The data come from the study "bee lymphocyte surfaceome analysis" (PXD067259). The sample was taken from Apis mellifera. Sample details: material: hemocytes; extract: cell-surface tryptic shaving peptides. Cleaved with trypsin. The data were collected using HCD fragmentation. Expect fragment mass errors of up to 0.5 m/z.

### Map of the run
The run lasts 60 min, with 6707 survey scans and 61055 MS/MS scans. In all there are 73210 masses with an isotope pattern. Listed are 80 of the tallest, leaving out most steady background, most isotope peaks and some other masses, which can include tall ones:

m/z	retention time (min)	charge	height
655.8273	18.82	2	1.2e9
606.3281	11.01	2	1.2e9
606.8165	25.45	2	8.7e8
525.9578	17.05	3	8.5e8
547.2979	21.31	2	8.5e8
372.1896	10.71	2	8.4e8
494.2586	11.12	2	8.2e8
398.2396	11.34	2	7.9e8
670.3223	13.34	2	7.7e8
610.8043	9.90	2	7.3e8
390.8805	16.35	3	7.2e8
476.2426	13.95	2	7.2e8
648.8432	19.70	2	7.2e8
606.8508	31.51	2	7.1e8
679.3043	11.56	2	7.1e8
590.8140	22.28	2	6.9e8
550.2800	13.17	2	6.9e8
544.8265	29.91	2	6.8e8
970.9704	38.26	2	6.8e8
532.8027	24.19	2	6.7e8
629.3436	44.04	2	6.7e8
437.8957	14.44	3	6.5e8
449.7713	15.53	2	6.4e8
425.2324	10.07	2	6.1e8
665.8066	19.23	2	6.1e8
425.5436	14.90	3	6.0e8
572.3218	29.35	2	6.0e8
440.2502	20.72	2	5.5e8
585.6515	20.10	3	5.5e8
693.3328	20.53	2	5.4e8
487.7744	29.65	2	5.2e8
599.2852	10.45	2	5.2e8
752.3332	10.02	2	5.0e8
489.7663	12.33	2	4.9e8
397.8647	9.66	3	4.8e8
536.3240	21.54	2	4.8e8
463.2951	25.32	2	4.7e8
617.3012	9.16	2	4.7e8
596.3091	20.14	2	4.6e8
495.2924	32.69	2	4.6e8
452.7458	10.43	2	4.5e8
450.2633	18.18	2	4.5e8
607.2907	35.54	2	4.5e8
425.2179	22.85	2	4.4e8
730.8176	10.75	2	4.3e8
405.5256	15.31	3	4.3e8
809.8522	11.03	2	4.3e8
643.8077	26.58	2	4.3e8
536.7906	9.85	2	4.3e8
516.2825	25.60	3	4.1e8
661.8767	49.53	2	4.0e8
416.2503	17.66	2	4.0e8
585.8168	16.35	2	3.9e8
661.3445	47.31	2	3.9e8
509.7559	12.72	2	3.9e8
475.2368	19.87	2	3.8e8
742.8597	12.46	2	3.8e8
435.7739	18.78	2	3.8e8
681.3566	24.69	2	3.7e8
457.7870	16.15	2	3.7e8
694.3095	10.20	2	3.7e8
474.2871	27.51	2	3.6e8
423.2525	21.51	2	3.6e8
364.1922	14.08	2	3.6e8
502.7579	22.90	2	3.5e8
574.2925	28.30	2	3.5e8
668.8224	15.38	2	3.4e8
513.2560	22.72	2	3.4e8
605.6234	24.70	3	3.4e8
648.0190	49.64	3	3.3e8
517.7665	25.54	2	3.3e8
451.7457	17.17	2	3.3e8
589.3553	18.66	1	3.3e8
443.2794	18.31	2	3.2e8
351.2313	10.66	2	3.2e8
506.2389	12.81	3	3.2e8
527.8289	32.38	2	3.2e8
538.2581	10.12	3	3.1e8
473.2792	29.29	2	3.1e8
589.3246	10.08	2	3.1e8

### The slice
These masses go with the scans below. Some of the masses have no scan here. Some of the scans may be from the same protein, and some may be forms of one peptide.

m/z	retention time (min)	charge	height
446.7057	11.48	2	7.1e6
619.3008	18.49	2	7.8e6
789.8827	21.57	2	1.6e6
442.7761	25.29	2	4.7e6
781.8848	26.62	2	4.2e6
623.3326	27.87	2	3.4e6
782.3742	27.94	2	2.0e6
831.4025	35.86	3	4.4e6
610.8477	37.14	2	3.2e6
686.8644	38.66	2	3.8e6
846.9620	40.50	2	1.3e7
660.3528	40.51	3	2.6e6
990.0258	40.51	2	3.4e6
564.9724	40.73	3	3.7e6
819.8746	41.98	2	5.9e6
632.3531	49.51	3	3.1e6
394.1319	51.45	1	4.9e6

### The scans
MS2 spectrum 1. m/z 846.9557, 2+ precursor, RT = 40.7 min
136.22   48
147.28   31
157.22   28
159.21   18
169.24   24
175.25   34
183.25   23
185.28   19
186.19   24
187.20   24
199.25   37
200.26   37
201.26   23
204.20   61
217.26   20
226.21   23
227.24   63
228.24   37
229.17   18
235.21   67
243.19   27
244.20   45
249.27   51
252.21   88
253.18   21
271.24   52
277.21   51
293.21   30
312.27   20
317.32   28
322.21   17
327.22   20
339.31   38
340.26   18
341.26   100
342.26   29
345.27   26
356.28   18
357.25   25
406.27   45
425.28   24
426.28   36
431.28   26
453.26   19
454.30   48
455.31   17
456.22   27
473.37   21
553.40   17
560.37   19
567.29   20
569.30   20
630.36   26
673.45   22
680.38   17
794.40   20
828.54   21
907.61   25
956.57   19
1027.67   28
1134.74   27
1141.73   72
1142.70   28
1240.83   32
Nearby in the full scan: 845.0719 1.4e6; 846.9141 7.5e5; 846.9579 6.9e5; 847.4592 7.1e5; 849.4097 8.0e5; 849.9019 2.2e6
Top candidate: NHSNNLNLLLENIGK (99%)
Peaks accounted for:
136.22   48 [unassigned]
147.28   31 [y1]
157.22   28 [unassigned]
159.21   18 [unassigned]
169.24   24 [unassigned]
175.25   34 [unassigned]
183.25   23 [unassigned]
185.28   19 [unassigned]
186.19   24 [y2-H2O]
187.20   24 [y2-NH3]
199.25   37 [unassigned]
200.26   37 [unassigned]
201.26   23 [unassigned]
204.20   61 [y2]
217.26   20 [unassigned]
226.21   23 [unassigned]
227.24   63 [unassigned]
228.24   37 [unassigned]
229.17   18 [unassigned]
235.21   67 [b2-NH3]
243.19   27 [unassigned]
244.20   45 [unassigned]
249.27   51 [unassigned]
252.21   88 [b2]
253.18   21 [unassigned]
271.24   52 [unassigned]
277.21   51 [unassigned]
293.21   30 [unassigned]
312.27   20 [unassigned]
317.32   28 [y3]
322.21   17 [b3-NH3]
327.22   20 [unassigned]
339.31   38 [b3]
340.26   18 [unassigned]
341.26   100 [unassigned]
342.26   29 [unassigned]
345.27   26 [unassigned]
356.28   18 [unassigned]
357.25   25 [unassigned]
406.27   45 [unassigned]
425.28   24 [a4]
426.28   36 [unassigned]
431.28   26 [y4]
453.26   19 [b4]
454.30   48 [b8(2+)]
455.31   17 [unassigned]
456.22   27 [unassigned]
473.37   21 [unassigned]
553.40   17 [unassigned]
560.37   19 [y5]
567.29   20 [b5]
569.30   20 [unassigned]
630.36   26 [unassigned]
673.45   22 [y6]
680.38   17 [b6]
794.40   20 [b7]
828.54   21 [unassigned]
907.61   25 [b8]
956.57   19 [unassigned]
1027.67   28 [unassigned]
1134.74   27 [unassigned]
1141.73   72 [unassigned]
1142.70   28 [unassigned]
1240.83   32 [y11]

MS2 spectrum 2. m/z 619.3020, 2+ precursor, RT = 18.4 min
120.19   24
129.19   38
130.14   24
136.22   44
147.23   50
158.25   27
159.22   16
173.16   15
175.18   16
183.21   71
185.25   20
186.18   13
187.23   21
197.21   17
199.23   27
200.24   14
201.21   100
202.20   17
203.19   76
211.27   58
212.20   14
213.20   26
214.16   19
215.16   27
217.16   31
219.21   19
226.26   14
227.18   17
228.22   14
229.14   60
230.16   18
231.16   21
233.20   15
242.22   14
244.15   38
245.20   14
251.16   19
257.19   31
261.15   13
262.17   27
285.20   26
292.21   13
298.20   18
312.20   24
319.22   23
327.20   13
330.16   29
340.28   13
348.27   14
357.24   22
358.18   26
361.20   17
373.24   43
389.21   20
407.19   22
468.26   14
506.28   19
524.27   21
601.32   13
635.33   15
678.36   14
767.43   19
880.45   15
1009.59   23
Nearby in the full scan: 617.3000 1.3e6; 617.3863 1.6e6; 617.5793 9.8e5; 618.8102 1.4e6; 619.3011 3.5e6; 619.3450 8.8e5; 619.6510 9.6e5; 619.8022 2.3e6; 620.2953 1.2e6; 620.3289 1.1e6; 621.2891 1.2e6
Top candidate: VEEIDQYVDK (99%)
Peaks accounted for:
120.19   24 [unassigned]
129.19   38 [y1-H2O]
130.14   24 [unassigned]
136.22   44 [imm Y]
147.23   50 [y1]
158.25   27 [unassigned]
159.22   16 [unassigned]
173.16   15 [unassigned]
175.18   16 [unassigned]
183.21   71 [unassigned]
185.25   20 [unassigned]
186.18   13 [unassigned]
187.23   21 [unassigned]
197.21   17 [unassigned]
199.23   27 [unassigned]
200.24   14 [unassigned]
201.21   100 [a2]
202.20   17 [unassigned]
203.19   76 [unassigned]
211.27   58 [unassigned]
212.20   14 [unassigned]
213.20   26 [unassigned]
214.16   19 [unassigned]
215.16   27 [unassigned]
217.16   31 [unassigned]
219.21   19 [unassigned]
226.26   14 [unassigned]
227.18   17 [unassigned]
228.22   14 [unassigned]
229.14   60 [b2]
230.16   18 [unassigned]
231.16   21 [unassigned]
233.20   15 [unassigned]
242.22   14 [unassigned]
244.15   38 [y2-H2O]
245.20   14 [unassigned]
251.16   19 [unassigned]
257.19   31 [unassigned]
261.15   13 [unassigned]
262.17   27 [y2]
285.20   26 [unassigned]
292.21   13 [unassigned]
298.20   18 [unassigned]
312.20   24 [unassigned]
319.22   23 [unassigned]
327.20   13 [unassigned]
330.16   29 [a3]
340.28   13 [unassigned]
348.27   14 [unassigned]
357.24   22 [unassigned]
358.18   26 [b3]
361.20   17 [y3]
373.24   43 [unassigned]
389.21   20 [unassigned]
407.19   22 [unassigned]
468.26   14 [unassigned]
506.28   19 [y4-H2O]
524.27   21 [y4]
601.32   13 [unassigned]
635.33   15 [y5-NH3]
678.36   14 [unassigned]
767.43   19 [y6]
880.45   15 [y7]
1009.59   23 [y8]

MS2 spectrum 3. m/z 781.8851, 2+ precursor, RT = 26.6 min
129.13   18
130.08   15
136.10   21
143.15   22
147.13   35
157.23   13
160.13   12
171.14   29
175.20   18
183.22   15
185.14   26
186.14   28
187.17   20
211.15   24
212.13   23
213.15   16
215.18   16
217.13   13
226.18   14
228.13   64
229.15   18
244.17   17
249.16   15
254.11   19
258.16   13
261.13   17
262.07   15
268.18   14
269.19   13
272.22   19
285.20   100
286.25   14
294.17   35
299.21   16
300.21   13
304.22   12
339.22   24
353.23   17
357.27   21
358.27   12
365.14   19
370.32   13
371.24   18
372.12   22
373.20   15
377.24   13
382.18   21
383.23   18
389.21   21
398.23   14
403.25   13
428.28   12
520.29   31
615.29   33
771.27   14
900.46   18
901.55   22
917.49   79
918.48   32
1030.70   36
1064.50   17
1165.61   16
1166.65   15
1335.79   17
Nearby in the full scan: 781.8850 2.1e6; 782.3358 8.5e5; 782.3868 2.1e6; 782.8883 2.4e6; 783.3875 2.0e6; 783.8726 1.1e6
Top candidate: VQGITFPNGEMQNK (99%)
Peaks accounted for:
129.13   18 [y1-H2O]
130.08   15 [unassigned]
136.10   21 [unassigned]
143.15   22 [unassigned]
147.13   35 [y1]
157.23   13 [unassigned]
160.13   12 [unassigned]
171.14   29 [unassigned]
175.20   18 [unassigned]
183.22   15 [unassigned]
185.14   26 [unassigned]
186.14   28 [unassigned]
187.17   20 [unassigned]
211.15   24 [b2-NH3]
212.13   23 [unassigned]
213.15   16 [unassigned]
215.18   16 [unassigned]
217.13   13 [unassigned]
226.18   14 [unassigned]
228.13   64 [b2]
229.15   18 [unassigned]
244.17   17 [y2-NH3]
249.16   15 [unassigned]
254.11   19 [unassigned]
258.16   13 [unassigned]
261.13   17 [y2]
262.07   15 [unassigned]
268.18   14 [b3-NH3]
269.19   13 [unassigned]
272.22   19 [unassigned]
285.20   100 [b3]
286.25   14 [unassigned]
294.17   35 [unassigned]
299.21   16 [unassigned]
300.21   13 [unassigned]
304.22   12 [unassigned]
339.22   24 [unassigned]
353.23   17 [unassigned]
357.27   21 [unassigned]
358.27   12 [unassigned]
365.14   19 [unassigned]
370.32   13 [a4]
371.24   18 [y3-H2O]
372.12   22 [unassigned]
373.20   15 [unassigned]
377.24   13 [unassigned]
382.18   21 [unassigned]
383.23   18 [unassigned]
389.21   21 [y3]
398.23   14 [b4]
403.25   13 [unassigned]
428.28   12 [unassigned]
520.29   31 [y4]
615.29   33 [unassigned]
771.27   14 [unassigned]
900.46   18 [y8-NH3]
901.55   22 [unassigned]
917.49   79 [y8]
918.48   32 [y8 13C]
1030.70   36 [unassigned]
1064.50   17 [y9]
1165.61   16 [y10]
1166.65   15 [y10 13C]
1335.79   17 [y12]

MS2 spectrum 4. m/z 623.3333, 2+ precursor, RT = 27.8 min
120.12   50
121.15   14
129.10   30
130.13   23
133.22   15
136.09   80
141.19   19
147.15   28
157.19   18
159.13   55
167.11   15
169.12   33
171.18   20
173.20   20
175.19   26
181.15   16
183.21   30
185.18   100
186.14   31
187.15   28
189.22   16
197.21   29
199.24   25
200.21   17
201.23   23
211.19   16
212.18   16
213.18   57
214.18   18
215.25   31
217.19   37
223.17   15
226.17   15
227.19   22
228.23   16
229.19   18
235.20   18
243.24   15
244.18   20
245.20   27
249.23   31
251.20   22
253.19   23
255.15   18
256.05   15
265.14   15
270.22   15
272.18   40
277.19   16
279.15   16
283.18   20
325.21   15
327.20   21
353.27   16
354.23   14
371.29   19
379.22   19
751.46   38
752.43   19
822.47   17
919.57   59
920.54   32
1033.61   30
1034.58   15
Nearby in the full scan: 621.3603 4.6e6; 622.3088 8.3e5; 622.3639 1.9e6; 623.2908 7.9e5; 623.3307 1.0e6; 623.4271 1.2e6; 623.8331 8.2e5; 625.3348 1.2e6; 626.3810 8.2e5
Top candidate: IVNSSGVAFHSK (35%)
Peaks accounted for:
120.12   50 [imm F]
121.15   14 [unassigned]
129.10   30 [y1-H2O]
130.13   23 [unassigned]
133.22   15 [unassigned]
136.09   80 [unassigned]
141.19   19 [unassigned]
147.15   28 [y1]
157.19   18 [unassigned]
159.13   55 [unassigned]
167.11   15 [unassigned]
169.12   33 [unassigned]
171.18   20 [unassigned]
173.20   20 [unassigned]
175.19   26 [unassigned]
181.15   16 [unassigned]
183.21   30 [unassigned]
185.18   100 [a2]
186.14   31 [unassigned]
187.15   28 [unassigned]
189.22   16 [unassigned]
197.21   29 [unassigned]
199.24   25 [unassigned]
200.21   17 [unassigned]
201.23   23 [unassigned]
211.19   16 [unassigned]
212.18   16 [unassigned]
213.18   57 [b2]
214.18   18 [unassigned]
215.25   31 [unassigned]
217.19   37 [unassigned]
223.17   15 [unassigned]
226.17   15 [unassigned]
227.19   22 [unassigned]
228.23   16 [unassigned]
229.19   18 [unassigned]
235.20   18 [unassigned]
243.24   15 [unassigned]
244.18   20 [unassigned]
245.20   27 [unassigned]
249.23   31 [unassigned]
251.20   22 [unassigned]
253.19   23 [unassigned]
255.15   18 [unassigned]
256.05   15 [unassigned]
265.14   15 [unassigned]
270.22   15 [unassigned]
272.18   40 [unassigned]
277.19   16 [unassigned]
279.15   16 [unassigned]
283.18   20 [unassigned]
325.21   15 [unassigned]
327.20   21 [b3]
353.27   16 [y3-H2O]
354.23   14 [unassigned]
371.29   19 [y3]
379.22   19 [unassigned]
751.46   38 [unassigned]
752.43   19 [unassigned]
822.47   17 [unassigned]
919.57   59 [y9]
920.54   32 [y9 13C]
1033.61   30 [y10]
1034.58   15 [y10 13C]

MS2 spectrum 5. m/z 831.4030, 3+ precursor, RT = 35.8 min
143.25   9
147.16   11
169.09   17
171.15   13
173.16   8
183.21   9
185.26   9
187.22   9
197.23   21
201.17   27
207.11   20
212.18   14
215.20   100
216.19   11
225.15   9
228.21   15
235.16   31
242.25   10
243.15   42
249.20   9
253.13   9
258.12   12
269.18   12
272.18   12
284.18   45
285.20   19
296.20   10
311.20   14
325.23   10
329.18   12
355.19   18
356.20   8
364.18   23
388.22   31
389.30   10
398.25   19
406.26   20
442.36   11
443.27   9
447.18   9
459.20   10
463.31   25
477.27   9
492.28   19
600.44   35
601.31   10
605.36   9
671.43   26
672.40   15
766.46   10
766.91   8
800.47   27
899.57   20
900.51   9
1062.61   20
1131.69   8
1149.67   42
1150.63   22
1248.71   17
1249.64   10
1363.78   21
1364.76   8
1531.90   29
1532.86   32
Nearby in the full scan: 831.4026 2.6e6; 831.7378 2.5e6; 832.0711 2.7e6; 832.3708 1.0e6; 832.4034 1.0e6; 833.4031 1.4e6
Top candidate: EIYAEAGINPADVSYVEAHGTGTK (99%)
Peaks accounted for:
143.25   9 [unassigned]
147.16   11 [y1]
169.09   17 [unassigned]
171.15   13 [unassigned]
173.16   8 [unassigned]
183.21   9 [unassigned]
185.26   9 [unassigned]
187.22   9 [unassigned]
197.23   21 [unassigned]
201.17   27 [unassigned]
207.11   20 [unassigned]
212.18   14 [unassigned]
215.20   100 [a2]
216.19   11 [unassigned]
225.15   9 [b2-H2O]
228.21   15 [unassigned]
235.16   31 [unassigned]
242.25   10 [unassigned]
243.15   42 [b2]
249.20   9 [unassigned]
253.13   9 [unassigned]
258.12   12 [unassigned]
269.18   12 [unassigned]
272.18   12 [unassigned]
284.18   45 [unassigned]
285.20   19 [unassigned]
296.20   10 [unassigned]
311.20   14 [unassigned]
325.23   10 [unassigned]
329.18   12 [unassigned]
355.19   18 [unassigned]
356.20   8 [unassigned]
364.18   23 [unassigned]
388.22   31 [b3-H2O]
389.30   10 [unassigned]
398.25   19 [unassigned]
406.26   20 [b3 or y4]
442.36   11 [unassigned]
443.27   9 [unassigned]
447.18   9 [unassigned]
459.20   10 [unassigned]
463.31   25 [y5]
477.27   9 [b4]
492.28   19 [unassigned]
600.44   35 [y6]
601.31   10 [y6 13C]
605.36   9 [unassigned]
671.43   26 [y7]
672.40   15 [unassigned]
766.46   10 [y15(2+)]
766.91   8 [unassigned]
800.47   27 [y8]
899.57   20 [y9]
900.51   9 [y9 13C]
1062.61   20 [y10]
1131.69   8 [y11-H2O]
1149.67   42 [y11]
1150.63   22 [y11 13C]
1248.71   17 [y12]
1249.64   10 [y12 13C]
1363.78   21 [y13]
1364.76   8 [y13 13C]
1531.90   29 [y15]
1532.86   32 [y15 13C]

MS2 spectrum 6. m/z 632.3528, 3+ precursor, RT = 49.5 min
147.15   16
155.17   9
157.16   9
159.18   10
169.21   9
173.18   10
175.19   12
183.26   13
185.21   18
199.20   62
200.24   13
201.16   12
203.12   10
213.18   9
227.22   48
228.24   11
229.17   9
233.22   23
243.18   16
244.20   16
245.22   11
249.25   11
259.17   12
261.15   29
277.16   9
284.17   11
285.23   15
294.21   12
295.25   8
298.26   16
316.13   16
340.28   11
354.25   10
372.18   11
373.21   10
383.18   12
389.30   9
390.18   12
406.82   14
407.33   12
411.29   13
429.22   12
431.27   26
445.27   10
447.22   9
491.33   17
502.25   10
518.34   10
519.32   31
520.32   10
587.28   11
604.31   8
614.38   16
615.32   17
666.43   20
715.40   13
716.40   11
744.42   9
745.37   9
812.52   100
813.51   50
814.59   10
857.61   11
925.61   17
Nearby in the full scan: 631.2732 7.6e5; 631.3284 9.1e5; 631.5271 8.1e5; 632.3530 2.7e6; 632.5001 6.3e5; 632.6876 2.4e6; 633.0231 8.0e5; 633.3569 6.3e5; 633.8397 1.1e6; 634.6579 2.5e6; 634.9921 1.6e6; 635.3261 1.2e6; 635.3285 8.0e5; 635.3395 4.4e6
Top candidate: LLIAMEEGIIPGNLHFK (99%)
Peaks accounted for:
147.15   16 [y1]
155.17   9 [unassigned]
157.16   9 [unassigned]
159.18   10 [unassigned]
169.21   9 [unassigned]
173.18   10 [unassigned]
175.19   12 [unassigned]
183.26   13 [unassigned]
185.21   18 [unassigned]
199.20   62 [a2]
200.24   13 [unassigned]
201.16   12 [unassigned]
203.12   10 [unassigned]
213.18   9 [unassigned]
227.22   48 [b2]
228.24   11 [unassigned]
229.17   9 [unassigned]
233.22   23 [unassigned]
243.18   16 [unassigned]
244.20   16 [unassigned]
245.22   11 [unassigned]
249.25   11 [unassigned]
259.17   12 [unassigned]
261.15   29 [unassigned]
277.16   9 [y2-NH3]
284.17   11 [unassigned]
285.23   15 [unassigned]
294.21   12 [y2]
295.25   8 [unassigned]
298.26   16 [unassigned]
316.13   16 [unassigned]
340.28   11 [b3]
354.25   10 [unassigned]
372.18   11 [unassigned]
373.21   10 [unassigned]
383.18   12 [unassigned]
389.30   9 [unassigned]
390.18   12 [unassigned]
406.82   14 [unassigned]
407.33   12 [unassigned]
411.29   13 [b4]
429.22   12 [b8(2+)]
431.27   26 [y3]
445.27   10 [unassigned]
447.22   9 [unassigned]
491.33   17 [unassigned]
502.25   10 [unassigned]
518.34   10 [unassigned]
519.32   31 [y14(3+) or y9(2+)]
520.32   10 [unassigned]
587.28   11 [unassigned]
604.31   8 [unassigned]
614.38   16 [unassigned]
615.32   17 [unassigned]
666.43   20 [unassigned]
715.40   13 [y6]
716.40   11 [unassigned]
744.42   9 [unassigned]
745.37   9 [unassigned]
812.52   100 [y7]
813.51   50 [y7 13C]
814.59   10 [unassigned]
857.61   11 [unassigned]
925.61   17 [y8]

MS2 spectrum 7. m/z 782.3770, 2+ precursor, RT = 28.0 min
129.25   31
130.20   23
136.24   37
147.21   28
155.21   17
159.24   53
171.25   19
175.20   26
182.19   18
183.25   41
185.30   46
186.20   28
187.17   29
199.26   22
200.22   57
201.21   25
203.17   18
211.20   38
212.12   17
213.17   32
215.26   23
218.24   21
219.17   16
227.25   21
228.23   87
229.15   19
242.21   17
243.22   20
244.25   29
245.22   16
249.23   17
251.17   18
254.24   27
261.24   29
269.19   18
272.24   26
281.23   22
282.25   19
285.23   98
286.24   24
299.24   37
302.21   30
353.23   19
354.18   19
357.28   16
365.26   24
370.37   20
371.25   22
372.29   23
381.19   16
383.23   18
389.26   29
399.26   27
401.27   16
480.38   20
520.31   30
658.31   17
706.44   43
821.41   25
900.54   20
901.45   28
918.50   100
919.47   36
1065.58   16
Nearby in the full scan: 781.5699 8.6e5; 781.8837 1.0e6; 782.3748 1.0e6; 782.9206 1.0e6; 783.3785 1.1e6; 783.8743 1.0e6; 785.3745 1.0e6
Relative to scan 3, this peptide measures about 0.98 Da heavier. Recurring here: scan 3's b2, b3, y1, y2, y3 and y4.
Top candidate: VQGITFPN(+0.98)GEMQNK (98%)
Peaks accounted for:
129.25   31 [y1-H2O]
130.20   23 [unassigned]
136.24   37 [unassigned]
147.21   28 [y1]
155.21   17 [unassigned]
159.24   53 [unassigned]
171.25   19 [unassigned]
175.20   26 [unassigned]
182.19   18 [unassigned]
183.25   41 [unassigned]
185.30   46 [unassigned]
186.20   28 [unassigned]
187.17   29 [unassigned]
199.26   22 [unassigned]
200.22   57 [a2]
201.21   25 [unassigned]
203.17   18 [unassigned]
211.20   38 [b2-NH3]
212.12   17 [unassigned]
213.17   32 [unassigned]
215.26   23 [unassigned]
218.24   21 [unassigned]
219.17   16 [unassigned]
227.25   21 [unassigned]
228.23   87 [b2]
229.15   19 [unassigned]
242.21   17 [unassigned]
243.22   20 [y2-H2O]
244.25   29 [y2-NH3]
245.22   16 [unassigned]
249.23   17 [unassigned]
251.17   18 [unassigned]
254.24   27 [unassigned]
261.24   29 [y2]
269.19   18 [unassigned]
272.24   26 [unassigned]
281.23   22 [unassigned]
282.25   19 [unassigned]
285.23   98 [b3]
286.24   24 [unassigned]
299.24   37 [unassigned]
302.21   30 [unassigned]
353.23   19 [unassigned]
354.18   19 [unassigned]
357.28   16 [unassigned]
365.26   24 [unassigned]
370.37   20 [a4]
371.25   22 [y3-H2O]
372.29   23 [y3-NH3]
381.19   16 [b4-NH3]
383.23   18 [unassigned]
389.26   29 [y3]
399.26   27 [unassigned]
401.27   16 [unassigned]
480.38   20 [unassigned]
520.31   30 [y4]
658.31   17 [unassigned]
706.44   43 [y6]
821.41   25 [y7]
900.54   20 [unassigned]
901.45   28 [y8-NH3]
918.50   100 [y8]
919.47   36 [y8 13C]
1065.58   16 [y9]

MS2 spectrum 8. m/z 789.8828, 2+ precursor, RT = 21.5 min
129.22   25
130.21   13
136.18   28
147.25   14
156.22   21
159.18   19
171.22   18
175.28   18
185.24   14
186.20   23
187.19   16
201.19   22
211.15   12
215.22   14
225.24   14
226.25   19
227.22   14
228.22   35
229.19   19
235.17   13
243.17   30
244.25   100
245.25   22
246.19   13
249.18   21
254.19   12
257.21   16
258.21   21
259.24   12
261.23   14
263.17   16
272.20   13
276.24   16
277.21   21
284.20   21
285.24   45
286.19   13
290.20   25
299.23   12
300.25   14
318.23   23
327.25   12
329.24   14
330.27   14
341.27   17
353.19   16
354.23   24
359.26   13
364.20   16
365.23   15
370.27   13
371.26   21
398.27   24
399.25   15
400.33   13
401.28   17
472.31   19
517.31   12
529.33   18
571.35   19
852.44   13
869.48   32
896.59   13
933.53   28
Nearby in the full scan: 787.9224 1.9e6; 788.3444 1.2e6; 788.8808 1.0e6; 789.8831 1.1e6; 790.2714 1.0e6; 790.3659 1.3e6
Against scan 3, the neutral mass is about 16.00 Da heavier. The peaks in common include that scan's b2, b3, b4, y1 and y2. Moved by the same mass: that scan's y8 to 933.53.
Top candidate: VQGITFPNGEM(+15.99)QNK (70%)
Peaks accounted for:
129.22   25 [y1-H2O]
130.21   13 [unassigned]
136.18   28 [unassigned]
147.25   14 [y1]
156.22   21 [unassigned]
159.18   19 [unassigned]
171.22   18 [unassigned]
175.28   18 [unassigned]
185.24   14 [unassigned]
186.20   23 [unassigned]
187.19   16 [unassigned]
201.19   22 [unassigned]
211.15   12 [b2-NH3]
215.22   14 [unassigned]
225.24   14 [unassigned]
226.25   19 [unassigned]
227.22   14 [unassigned]
228.22   35 [b2]
229.19   19 [unassigned]
235.17   13 [unassigned]
243.17   30 [y2-H2O]
244.25   100 [y2-NH3]
245.25   22 [unassigned]
246.19   13 [unassigned]
249.18   21 [unassigned]
254.19   12 [unassigned]
257.21   16 [a3]
258.21   21 [unassigned]
259.24   12 [unassigned]
261.23   14 [y2]
263.17   16 [unassigned]
272.20   13 [unassigned]
276.24   16 [unassigned]
277.21   21 [unassigned]
284.20   21 [unassigned]
285.24   45 [b3]
286.19   13 [unassigned]
290.20   25 [unassigned]
299.23   12 [unassigned]
300.25   14 [unassigned]
318.23   23 [unassigned]
327.25   12 [unassigned]
329.24   14 [unassigned]
330.27   14 [unassigned]
341.27   17 [unassigned]
353.19   16 [unassigned]
354.23   24 [unassigned]
359.26   13 [unassigned]
364.20   16 [unassigned]
365.23   15 [unassigned]
370.27   13 [a4]
371.26   21 [y3-H2O]
398.27   24 [b4]
399.25   15 [unassigned]
400.33   13 [unassigned]
401.28   17 [unassigned]
472.31   19 [unassigned]
517.31   12 [unassigned]
529.33   18 [unassigned]
571.35   19 [unassigned]
852.44   13 [unassigned]
869.48   32 [unassigned]
896.59   13 [b9-H2O]
933.53   28 [y8]

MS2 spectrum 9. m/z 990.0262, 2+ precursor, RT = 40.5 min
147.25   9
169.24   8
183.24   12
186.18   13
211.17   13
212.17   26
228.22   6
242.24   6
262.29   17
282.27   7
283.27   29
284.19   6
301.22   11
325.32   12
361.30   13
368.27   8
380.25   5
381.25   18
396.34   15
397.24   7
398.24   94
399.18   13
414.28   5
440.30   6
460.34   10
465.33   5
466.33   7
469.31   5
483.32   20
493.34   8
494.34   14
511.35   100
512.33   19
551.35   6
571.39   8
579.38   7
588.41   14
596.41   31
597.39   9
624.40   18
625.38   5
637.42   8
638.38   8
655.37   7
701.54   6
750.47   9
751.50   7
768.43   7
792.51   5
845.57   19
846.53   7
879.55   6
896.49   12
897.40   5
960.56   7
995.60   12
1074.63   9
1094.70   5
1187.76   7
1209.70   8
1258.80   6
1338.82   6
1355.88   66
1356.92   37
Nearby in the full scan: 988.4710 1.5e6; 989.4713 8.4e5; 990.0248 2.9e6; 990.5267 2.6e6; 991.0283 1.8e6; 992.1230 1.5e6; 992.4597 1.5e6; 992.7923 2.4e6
Top candidate: IPNADIPALNDGSIQVVDK (99%)
Peaks accounted for:
147.25   9 [y1]
169.24   8 [unassigned]
183.24   12 [a2]
186.18   13 [unassigned]
211.17   13 [b2]
212.17   26 [unassigned]
228.22   6 [unassigned]
242.24   6 [unassigned]
262.29   17 [y2]
282.27   7 [unassigned]
283.27   29 [unassigned]
284.19   6 [unassigned]
301.22   11 [unassigned]
325.32   12 [b3]
361.30   13 [y3]
368.27   8 [a4]
380.25   5 [unassigned]
381.25   18 [unassigned]
396.34   15 [b4]
397.24   7 [unassigned]
398.24   94 [unassigned]
399.18   13 [unassigned]
414.28   5 [unassigned]
440.30   6 [unassigned]
460.34   10 [y4]
465.33   5 [unassigned]
466.33   7 [unassigned]
469.31   5 [unassigned]
483.32   20 [a5]
493.34   8 [b5-H2O]
494.34   14 [b5-NH3]
511.35   100 [b5]
512.33   19 [b5 13C]
551.35   6 [unassigned]
571.39   8 [y5-NH3]
579.38   7 [unassigned]
588.41   14 [y5]
596.41   31 [a6]
597.39   9 [unassigned]
624.40   18 [b6]
625.38   5 [b6 13C]
637.42   8 [unassigned]
638.38   8 [unassigned]
655.37   7 [unassigned]
701.54   6 [y6]
750.47   9 [unassigned]
751.50   7 [unassigned]
768.43   7 [unassigned]
792.51   5 [b8]
845.57   19 [y8]
846.53   7 [y8 13C]
879.55   6 [unassigned]
896.49   12 [unassigned]
897.40   5 [unassigned]
960.56   7 [y9]
995.60   12 [unassigned]
1074.63   9 [y10]
1094.70   5 [unassigned]
1187.76   7 [y11]
1209.70   8 [unassigned]
1258.80   6 [y12]
1338.82   6 [y13-NH3]
1355.88   66 [y13]
1356.92   37 [y13 13C]

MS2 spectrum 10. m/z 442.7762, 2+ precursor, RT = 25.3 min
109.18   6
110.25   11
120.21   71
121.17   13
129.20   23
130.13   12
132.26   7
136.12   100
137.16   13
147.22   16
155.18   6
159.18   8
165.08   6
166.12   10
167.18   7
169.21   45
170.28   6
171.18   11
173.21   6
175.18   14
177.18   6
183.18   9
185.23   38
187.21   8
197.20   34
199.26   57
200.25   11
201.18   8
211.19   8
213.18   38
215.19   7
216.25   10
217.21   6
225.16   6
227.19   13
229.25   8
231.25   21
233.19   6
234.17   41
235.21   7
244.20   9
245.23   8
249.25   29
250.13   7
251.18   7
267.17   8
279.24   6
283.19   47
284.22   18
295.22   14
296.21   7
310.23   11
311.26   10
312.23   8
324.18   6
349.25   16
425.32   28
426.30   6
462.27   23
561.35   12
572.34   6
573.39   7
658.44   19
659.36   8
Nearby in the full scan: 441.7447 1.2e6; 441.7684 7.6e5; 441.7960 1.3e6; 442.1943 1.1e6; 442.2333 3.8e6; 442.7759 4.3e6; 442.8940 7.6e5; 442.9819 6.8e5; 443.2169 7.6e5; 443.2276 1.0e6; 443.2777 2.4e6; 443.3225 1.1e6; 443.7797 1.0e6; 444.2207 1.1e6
Top candidate: LLPVLDSK (99%)
Peaks accounted for:
109.18   6 [unassigned]
110.25   11 [unassigned]
120.21   71 [unassigned]
121.17   13 [unassigned]
129.20   23 [y1-H2O]
130.13   12 [unassigned]
132.26   7 [unassigned]
136.12   100 [unassigned]
137.16   13 [unassigned]
147.22   16 [y1]
155.18   6 [unassigned]
159.18   8 [unassigned]
165.08   6 [unassigned]
166.12   10 [unassigned]
167.18   7 [unassigned]
169.21   45 [unassigned]
170.28   6 [unassigned]
171.18   11 [unassigned]
173.21   6 [unassigned]
175.18   14 [unassigned]
177.18   6 [unassigned]
183.18   9 [unassigned]
185.23   38 [unassigned]
187.21   8 [unassigned]
197.20   34 [unassigned]
199.26   57 [a2]
200.25   11 [unassigned]
201.18   8 [unassigned]
211.19   8 [unassigned]
213.18   38 [unassigned]
215.19   7 [unassigned]
216.25   10 [unassigned]
217.21   6 [unassigned]
225.16   6 [unassigned]
227.19   13 [b2]
229.25   8 [unassigned]
231.25   21 [unassigned]
233.19   6 [unassigned]
234.17   41 [y2]
235.21   7 [unassigned]
244.20   9 [unassigned]
245.23   8 [unassigned]
249.25   29 [unassigned]
250.13   7 [unassigned]
251.18   7 [unassigned]
267.17   8 [unassigned]
279.24   6 [unassigned]
283.19   47 [unassigned]
284.22   18 [unassigned]
295.22   14 [unassigned]
296.21   7 [unassigned]
310.23   11 [unassigned]
311.26   10 [unassigned]
312.23   8 [unassigned]
324.18   6 [b3]
349.25   16 [y3]
425.32   28 [unassigned]
426.30   6 [unassigned]
462.27   23 [y4]
561.35   12 [y5]
572.34   6 [unassigned]
573.39   7 [unassigned]
658.44   19 [y6]
659.36   8 [y6 13C]

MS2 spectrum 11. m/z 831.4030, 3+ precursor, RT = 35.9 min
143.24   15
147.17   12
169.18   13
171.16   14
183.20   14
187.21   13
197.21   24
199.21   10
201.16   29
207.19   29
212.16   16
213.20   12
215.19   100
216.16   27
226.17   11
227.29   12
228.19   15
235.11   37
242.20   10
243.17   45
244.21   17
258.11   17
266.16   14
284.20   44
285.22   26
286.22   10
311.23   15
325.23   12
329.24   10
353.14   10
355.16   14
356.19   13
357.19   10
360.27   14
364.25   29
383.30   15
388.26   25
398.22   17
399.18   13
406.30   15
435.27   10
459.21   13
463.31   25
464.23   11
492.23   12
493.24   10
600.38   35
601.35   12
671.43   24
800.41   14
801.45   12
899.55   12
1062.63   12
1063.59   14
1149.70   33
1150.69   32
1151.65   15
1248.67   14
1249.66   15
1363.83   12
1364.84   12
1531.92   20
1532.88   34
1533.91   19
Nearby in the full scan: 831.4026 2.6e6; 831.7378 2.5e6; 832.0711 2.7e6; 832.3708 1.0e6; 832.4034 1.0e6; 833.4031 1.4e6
The same precursor as scan 5 and at about the same time. The peaks in common include scan 5's y7, y8, y9, y10, y11, y12, y13 and y15.
Top candidate: EIYAEAGINPADVSYVEAHGTGTK (99%)
Peaks accounted for:
143.24   15 [unassigned]
147.17   12 [y1]
169.18   13 [unassigned]
171.16   14 [unassigned]
183.20   14 [unassigned]
187.21   13 [unassigned]
197.21   24 [unassigned]
199.21   10 [unassigned]
201.16   29 [unassigned]
207.19   29 [unassigned]
212.16   16 [unassigned]
213.20   12 [unassigned]
215.19   100 [a2]
216.16   27 [unassigned]
226.17   11 [unassigned]
227.29   12 [unassigned]
228.19   15 [unassigned]
235.11   37 [unassigned]
242.20   10 [unassigned]
243.17   45 [b2]
244.21   17 [unassigned]
258.11   17 [unassigned]
266.16   14 [unassigned]
284.20   44 [unassigned]
285.22   26 [unassigned]
286.22   10 [unassigned]
311.23   15 [unassigned]
325.23   12 [unassigned]
329.24   10 [unassigned]
353.14   10 [unassigned]
355.16   14 [unassigned]
356.19   13 [unassigned]
357.19   10 [unassigned]
360.27   14 [unassigned]
364.25   29 [unassigned]
383.30   15 [unassigned]
388.26   25 [b3-H2O or y4-H2O]
398.22   17 [unassigned]
399.18   13 [unassigned]
406.30   15 [y4 or b3]
435.27   10 [unassigned]
459.21   13 [b4-H2O]
463.31   25 [y5]
464.23   11 [unassigned]
492.23   12 [unassigned]
493.24   10 [unassigned]
600.38   35 [y6]
601.35   12 [y6 13C]
671.43   24 [y7]
800.41   14 [y8]
801.45   12 [unassigned]
899.55   12 [y9]
1062.63   12 [y10]
1063.59   14 [unassigned]
1149.70   33 [y11]
1150.69   32 [unassigned]
1151.65   15 [unassigned]
1248.67   14 [y12]
1249.66   15 [unassigned]
1363.83   12 [y13]
1364.84   12 [y13 13C]
1531.92   20 [y15]
1532.88   34 [unassigned]
1533.91   19 [unassigned]

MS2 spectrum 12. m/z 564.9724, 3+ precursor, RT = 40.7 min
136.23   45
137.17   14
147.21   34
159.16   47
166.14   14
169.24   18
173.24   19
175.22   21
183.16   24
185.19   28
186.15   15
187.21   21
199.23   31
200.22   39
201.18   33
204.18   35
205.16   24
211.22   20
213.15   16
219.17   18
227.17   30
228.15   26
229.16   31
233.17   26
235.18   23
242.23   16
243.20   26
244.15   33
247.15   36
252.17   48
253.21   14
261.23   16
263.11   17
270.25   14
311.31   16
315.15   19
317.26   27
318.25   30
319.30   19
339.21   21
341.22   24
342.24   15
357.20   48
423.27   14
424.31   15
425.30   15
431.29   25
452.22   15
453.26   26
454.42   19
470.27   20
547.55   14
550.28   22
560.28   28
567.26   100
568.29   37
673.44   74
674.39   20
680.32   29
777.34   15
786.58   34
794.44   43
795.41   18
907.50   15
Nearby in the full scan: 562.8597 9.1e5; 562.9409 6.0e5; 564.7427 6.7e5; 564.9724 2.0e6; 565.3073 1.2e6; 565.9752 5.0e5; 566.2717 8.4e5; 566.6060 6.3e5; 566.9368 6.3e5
Same neutral mass as scan 1, in a different charge state and at about the same time. Shared peaks include scan 1's b7, b8, y1, y2, y3, y4, y5 and y6.
Top candidate: NHSNNLNLLLENIGK (99%)
Peaks accounted for:
136.23   45 [unassigned]
137.17   14 [unassigned]
147.21   34 [y1]
159.16   47 [y3(2+)]
166.14   14 [unassigned]
169.24   18 [unassigned]
173.24   19 [unassigned]
175.22   21 [unassigned]
183.16   24 [unassigned]
185.19   28 [unassigned]
186.15   15 [unassigned]
187.21   21 [unassigned]
199.23   31 [unassigned]
200.22   39 [unassigned]
201.18   33 [unassigned]
204.18   35 [y2]
205.16   24 [unassigned]
211.22   20 [unassigned]
213.15   16 [unassigned]
219.17   18 [unassigned]
227.17   30 [b4(2+)]
228.15   26 [unassigned]
229.16   31 [unassigned]
233.17   26 [unassigned]
235.18   23 [b2-NH3]
242.23   16 [unassigned]
243.20   26 [unassigned]
244.15   33 [unassigned]
247.15   36 [unassigned]
252.17   48 [b2]
253.21   14 [unassigned]
261.23   16 [unassigned]
263.11   17 [unassigned]
270.25   14 [unassigned]
311.31   16 [unassigned]
315.15   19 [unassigned]
317.26   27 [y3]
318.25   30 [unassigned]
319.30   19 [unassigned]
339.21   21 [b3]
341.22   24 [unassigned]
342.24   15 [unassigned]
357.20   48 [unassigned]
423.27   14 [unassigned]
424.31   15 [unassigned]
425.30   15 [unassigned]
431.29   25 [y4]
452.22   15 [unassigned]
453.26   26 [b4]
454.42   19 [unassigned]
470.27   20 [unassigned]
547.55   14 [unassigned]
550.28   22 [b5-NH3]
560.28   28 [y5]
567.26   100 [b5]
568.29   37 [b5 13C]
673.44   74 [y6]
674.39   20 [y6 13C]
680.32   29 [b6]
777.34   15 [unassigned]
786.58   34 [y7]
794.44   43 [b7]
795.41   18 [b7 13C]
907.50   15 [b8]

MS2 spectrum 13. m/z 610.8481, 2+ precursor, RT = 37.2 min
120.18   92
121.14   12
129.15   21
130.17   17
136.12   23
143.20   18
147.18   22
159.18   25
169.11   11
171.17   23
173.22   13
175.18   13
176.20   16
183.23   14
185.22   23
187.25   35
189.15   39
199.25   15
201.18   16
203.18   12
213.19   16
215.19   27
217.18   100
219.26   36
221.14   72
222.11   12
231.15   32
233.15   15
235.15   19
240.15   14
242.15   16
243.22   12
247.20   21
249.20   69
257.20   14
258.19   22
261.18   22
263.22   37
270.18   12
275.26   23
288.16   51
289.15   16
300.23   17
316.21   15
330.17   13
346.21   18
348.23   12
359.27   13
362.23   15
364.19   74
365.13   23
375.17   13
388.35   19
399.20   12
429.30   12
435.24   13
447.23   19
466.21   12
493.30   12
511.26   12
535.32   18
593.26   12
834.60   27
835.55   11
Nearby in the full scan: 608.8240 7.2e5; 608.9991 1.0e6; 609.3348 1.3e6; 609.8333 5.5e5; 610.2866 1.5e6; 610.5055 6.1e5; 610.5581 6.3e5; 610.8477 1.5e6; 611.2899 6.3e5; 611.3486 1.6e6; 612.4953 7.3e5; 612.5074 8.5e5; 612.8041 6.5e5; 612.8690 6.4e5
Top candidate: SEAVSVLFLQK (99%)
Peaks accounted for:
120.18   92 [imm F]
121.14   12 [unassigned]
129.15   21 [y1-H2O]
130.17   17 [unassigned]
136.12   23 [unassigned]
143.20   18 [unassigned]
147.18   22 [y1]
159.18   25 [unassigned]
169.11   11 [unassigned]
171.17   23 [unassigned]
173.22   13 [unassigned]
175.18   13 [unassigned]
176.20   16 [unassigned]
183.23   14 [unassigned]
185.22   23 [unassigned]
187.25   35 [unassigned]
189.15   39 [a2]
199.25   15 [unassigned]
201.18   16 [unassigned]
203.18   12 [unassigned]
213.19   16 [unassigned]
215.19   27 [unassigned]
217.18   100 [b2]
219.26   36 [unassigned]
221.14   72 [unassigned]
222.11   12 [unassigned]
231.15   32 [unassigned]
233.15   15 [unassigned]
235.15   19 [unassigned]
240.15   14 [unassigned]
242.15   16 [unassigned]
243.22   12 [unassigned]
247.20   21 [unassigned]
249.20   69 [unassigned]
257.20   14 [y2-H2O]
258.19   22 [y2-NH3]
261.18   22 [unassigned]
263.22   37 [unassigned]
270.18   12 [b3-H2O]
275.26   23 [y2]
288.16   51 [b3]
289.15   16 [unassigned]
300.23   17 [unassigned]
316.21   15 [unassigned]
330.17   13 [unassigned]
346.21   18 [unassigned]
348.23   12 [unassigned]
359.27   13 [a4]
362.23   15 [unassigned]
364.19   74 [unassigned]
365.13   23 [unassigned]
375.17   13 [unassigned]
388.35   19 [y3]
399.20   12 [unassigned]
429.30   12 [unassigned]
435.24   13 [unassigned]
447.23   19 [unassigned]
466.21   12 [unassigned]
493.30   12 [unassigned]
511.26   12 [unassigned]
535.32   18 [y4]
593.26   12 [unassigned]
834.60   27 [y7]
835.55   11 [y7 13C]

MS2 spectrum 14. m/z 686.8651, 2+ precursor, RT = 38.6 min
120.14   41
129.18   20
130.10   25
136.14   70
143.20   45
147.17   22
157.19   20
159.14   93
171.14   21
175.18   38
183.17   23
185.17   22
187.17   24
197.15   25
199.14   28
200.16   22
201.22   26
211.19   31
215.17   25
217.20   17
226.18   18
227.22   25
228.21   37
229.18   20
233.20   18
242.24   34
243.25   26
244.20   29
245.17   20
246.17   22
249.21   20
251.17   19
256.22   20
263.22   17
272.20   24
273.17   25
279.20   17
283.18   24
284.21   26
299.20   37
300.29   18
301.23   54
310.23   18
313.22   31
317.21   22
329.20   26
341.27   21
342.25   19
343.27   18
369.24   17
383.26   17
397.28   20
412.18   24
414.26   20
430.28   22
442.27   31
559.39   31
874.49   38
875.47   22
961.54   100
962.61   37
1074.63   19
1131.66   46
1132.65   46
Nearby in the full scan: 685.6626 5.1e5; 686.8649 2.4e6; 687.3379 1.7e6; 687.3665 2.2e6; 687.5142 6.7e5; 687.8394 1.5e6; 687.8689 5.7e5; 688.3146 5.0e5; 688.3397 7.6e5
Top candidate: AAVGLSWEEIAAR (99%)
Peaks accounted for:
120.14   41 [unassigned]
129.18   20 [unassigned]
130.10   25 [unassigned]
136.14   70 [unassigned]
143.20   45 [b2]
147.17   22 [unassigned]
157.19   20 [y1-H2O]
159.14   93 [imm W]
171.14   21 [unassigned]
175.18   38 [y1]
183.17   23 [unassigned]
185.17   22 [unassigned]
187.17   24 [unassigned]
197.15   25 [unassigned]
199.14   28 [unassigned]
200.16   22 [unassigned]
201.22   26 [unassigned]
211.19   31 [unassigned]
215.17   25 [unassigned]
217.20   17 [unassigned]
226.18   18 [unassigned]
227.22   25 [unassigned]
228.21   37 [y2-H2O]
229.18   20 [unassigned]
233.20   18 [unassigned]
242.24   34 [b3]
243.25   26 [unassigned]
244.20   29 [unassigned]
245.17   20 [unassigned]
246.17   22 [y2]
249.21   20 [unassigned]
251.17   19 [unassigned]
256.22   20 [unassigned]
263.22   17 [unassigned]
272.20   24 [unassigned]
273.17   25 [unassigned]
279.20   17 [unassigned]
283.18   24 [unassigned]
284.21   26 [unassigned]
299.20   37 [b4]
300.29   18 [unassigned]
301.23   54 [unassigned]
310.23   18 [unassigned]
313.22   31 [unassigned]
317.21   22 [y3]
329.20   26 [unassigned]
341.27   21 [unassigned]
342.25   19 [unassigned]
343.27   18 [unassigned]
369.24   17 [unassigned]
383.26   17 [unassigned]
397.28   20 [unassigned]
412.18   24 [unassigned]
414.26   20 [unassigned]
430.28   22 [y4]
442.27   31 [unassigned]
559.39   31 [y5]
874.49   38 [y7]
875.47   22 [y7 13C]
961.54   100 [y8]
962.61   37 [y8 13C]
1074.63   19 [y9]
1131.66   46 [y10]
1132.65   46 [unassigned]

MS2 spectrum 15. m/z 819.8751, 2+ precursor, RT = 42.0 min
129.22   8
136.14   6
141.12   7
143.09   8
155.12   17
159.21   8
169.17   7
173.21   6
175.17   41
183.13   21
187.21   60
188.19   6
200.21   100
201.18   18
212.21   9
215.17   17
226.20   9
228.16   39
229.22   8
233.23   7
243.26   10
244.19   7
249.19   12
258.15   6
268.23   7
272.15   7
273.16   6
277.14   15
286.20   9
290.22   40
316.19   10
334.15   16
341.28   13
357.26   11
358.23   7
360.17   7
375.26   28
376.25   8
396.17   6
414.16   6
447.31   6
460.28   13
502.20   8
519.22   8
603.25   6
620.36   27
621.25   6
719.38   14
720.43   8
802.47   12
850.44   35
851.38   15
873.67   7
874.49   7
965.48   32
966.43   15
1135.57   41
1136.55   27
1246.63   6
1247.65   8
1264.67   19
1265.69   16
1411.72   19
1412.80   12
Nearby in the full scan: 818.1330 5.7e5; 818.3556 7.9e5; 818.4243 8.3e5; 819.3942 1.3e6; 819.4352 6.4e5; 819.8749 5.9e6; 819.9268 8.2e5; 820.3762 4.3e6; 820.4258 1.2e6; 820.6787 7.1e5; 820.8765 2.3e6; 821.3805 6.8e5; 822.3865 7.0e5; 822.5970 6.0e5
Top candidate: NLFEGIDMVTNDDR (99%)
Peaks accounted for:
129.22   8 [unassigned]
136.14   6 [unassigned]
141.12   7 [unassigned]
143.09   8 [unassigned]
155.12   17 [unassigned]
159.21   8 [unassigned]
169.17   7 [unassigned]
173.21   6 [unassigned]
175.17   41 [y1]
183.13   21 [unassigned]
187.21   60 [unassigned]
188.19   6 [unassigned]
200.21   100 [a2]
201.18   18 [unassigned]
212.21   9 [unassigned]
215.17   17 [unassigned]
226.20   9 [unassigned]
228.16   39 [b2]
229.22   8 [unassigned]
233.23   7 [unassigned]
243.26   10 [unassigned]
244.19   7 [unassigned]
249.19   12 [unassigned]
258.15   6 [unassigned]
268.23   7 [unassigned]
272.15   7 [y2-H2O]
273.16   6 [unassigned]
277.14   15 [unassigned]
286.20   9 [unassigned]
290.22   40 [y2]
316.19   10 [unassigned]
334.15   16 [unassigned]
341.28   13 [unassigned]
357.26   11 [b3-H2O]
358.23   7 [unassigned]
360.17   7 [unassigned]
375.26   28 [b3]
376.25   8 [b3 13C]
396.17   6 [unassigned]
414.16   6 [unassigned]
447.31   6 [unassigned]
460.28   13 [unassigned]
502.20   8 [y4-NH3]
519.22   8 [y4]
603.25   6 [y5-NH3]
620.36   27 [y5]
621.25   6 [y5 13C]
719.38   14 [y6]
720.43   8 [y6 13C]
802.47   12 [unassigned]
850.44   35 [y7]
851.38   15 [y7 13C]
873.67   7 [unassigned]
874.49   7 [unassigned]
965.48   32 [y8]
966.43   15 [y8 13C]
1135.57   41 [y10]
1136.55   27 [y10 13C]
1246.63   6 [y11-H2O]
1247.65   8 [y11-NH3]
1264.67   19 [y11]
1265.69   16 [y11 13C]
1411.72   19 [y12]
1412.80   12 [y12 13C]

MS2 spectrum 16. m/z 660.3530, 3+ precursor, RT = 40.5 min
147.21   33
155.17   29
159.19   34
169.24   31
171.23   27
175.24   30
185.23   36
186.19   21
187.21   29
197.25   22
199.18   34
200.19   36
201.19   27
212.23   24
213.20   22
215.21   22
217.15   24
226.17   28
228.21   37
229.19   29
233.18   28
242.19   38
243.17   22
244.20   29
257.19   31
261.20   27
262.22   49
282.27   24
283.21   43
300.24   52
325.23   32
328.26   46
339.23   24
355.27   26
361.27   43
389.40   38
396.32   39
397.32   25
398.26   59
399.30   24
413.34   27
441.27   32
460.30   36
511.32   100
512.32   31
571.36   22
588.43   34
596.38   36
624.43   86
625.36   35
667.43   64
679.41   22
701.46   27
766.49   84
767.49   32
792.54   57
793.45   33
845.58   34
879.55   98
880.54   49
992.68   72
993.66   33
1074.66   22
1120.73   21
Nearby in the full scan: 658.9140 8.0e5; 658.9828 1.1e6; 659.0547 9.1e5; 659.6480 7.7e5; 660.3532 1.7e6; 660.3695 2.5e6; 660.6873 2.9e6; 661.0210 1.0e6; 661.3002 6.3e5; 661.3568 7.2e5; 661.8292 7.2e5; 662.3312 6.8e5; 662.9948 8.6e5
The same neutral mass as scan 9, in a different charge state and at about the same time. Shared peaks include scan 9's y1, y2, y3, y4, y5, y6, y8 and y10.
Top candidate: IPNADIPALNDGSIQVVDK (99%)
Peaks accounted for:
147.21   33 [y1]
155.17   29 [unassigned]
159.19   34 [unassigned]
169.24   31 [unassigned]
171.23   27 [unassigned]
175.24   30 [unassigned]
185.23   36 [unassigned]
186.19   21 [unassigned]
187.21   29 [unassigned]
197.25   22 [unassigned]
199.18   34 [unassigned]
200.19   36 [unassigned]
201.19   27 [unassigned]
212.23   24 [unassigned]
213.20   22 [unassigned]
215.21   22 [unassigned]
217.15   24 [unassigned]
226.17   28 [unassigned]
228.21   37 [unassigned]
229.19   29 [unassigned]
233.18   28 [unassigned]
242.19   38 [unassigned]
243.17   22 [unassigned]
244.20   29 [y2-H2O]
257.19   31 [unassigned]
261.20   27 [unassigned]
262.22   49 [y2]
282.27   24 [unassigned]
283.21   43 [unassigned]
300.24   52 [unassigned]
325.23   32 [b3]
328.26   46 [unassigned]
339.23   24 [unassigned]
355.27   26 [unassigned]
361.27   43 [y3]
389.40   38 [unassigned]
396.32   39 [b4]
397.32   25 [unassigned]
398.26   59 [unassigned]
399.30   24 [unassigned]
413.34   27 [unassigned]
441.27   32 [unassigned]
460.30   36 [y4]
511.32   100 [b5]
512.32   31 [b5 13C]
571.36   22 [y5-NH3]
588.43   34 [y5]
596.38   36 [b12(2+)]
624.43   86 [b6]
625.36   35 [b6 13C]
667.43   64 [unassigned]
679.41   22 [unassigned]
701.46   27 [y6]
766.49   84 [unassigned]
767.49   32 [unassigned]
792.54   57 [b8 or y15(2+)]
793.45   33 [unassigned]
845.58   34 [y8]
879.55   98 [unassigned]
880.54   49 [unassigned]
992.68   72 [unassigned]
993.66   33 [unassigned]
1074.66   22 [y10]
1120.73   21 [unassigned]

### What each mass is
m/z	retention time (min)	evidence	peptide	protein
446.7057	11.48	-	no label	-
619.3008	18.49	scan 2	VEEIDQYVDK	Fatty acid synthase (A0A7M7H069)
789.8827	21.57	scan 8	VQGITFPNGEM(+15.99)QNK (uncertain)	Fatty acid synthase (A0A7M7H069), if the peptide is right
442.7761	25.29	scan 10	LLPVLDSK	Fatty acid synthase (A0A7M7H069)
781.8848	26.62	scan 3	VQGITFPNGEMQNK	Fatty acid synthase (A0A7M7H069)
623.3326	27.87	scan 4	IVNSSGVAFHSK (only a guess)	Fatty acid synthase (A0A7M7H069), if the peptide is right
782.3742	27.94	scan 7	VQGITFPN(+0.98)GEMQNK	Fatty acid synthase (A0A7M7H069)
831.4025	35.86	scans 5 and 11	EIYAEAGINPADVSYVEAHGTGTK	Fatty acid synthase (A0A7M7H069)
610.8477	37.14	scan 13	SEAVSVLFLQK	Fatty acid synthase (A0A7M7H069)
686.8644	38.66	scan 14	AAVGLSWEEIAAR	Fatty acid synthase (A0A7M7H069)
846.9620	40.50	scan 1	NHSNNLNLLLENIGK	Fatty acid synthase (A0A7M7H069)
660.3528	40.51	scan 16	IPNADIPALNDGSIQVVDK	Fatty acid synthase (A0A7M7H069)
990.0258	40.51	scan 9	IPNADIPALNDGSIQVVDK	Fatty acid synthase (A0A7M7H069)
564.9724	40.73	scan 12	NHSNNLNLLLENIGK	Fatty acid synthase (A0A7M7H069)
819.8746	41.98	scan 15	NLFEGIDMVTNDDR	Fatty acid synthase (A0A7M7H069)
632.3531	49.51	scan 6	LLIAMEEGIIPGNLHFK	Fatty acid synthase (A0A7M7H069)
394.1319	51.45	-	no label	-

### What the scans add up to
- Scans 1, 2, 3, 5, 6, 7, 9, 10, 11, 12, 13, 14, 15 and 16: 10 peptides of Fatty acid synthase (412815, A0A7M7H069). These scans cover residues 53-66, 253-263, 286-299, 303-326, 372-407, 440-447, 506-515, 648-660 and 815-829 of its 2388 residues. Scans 4 and 8 may belong here too.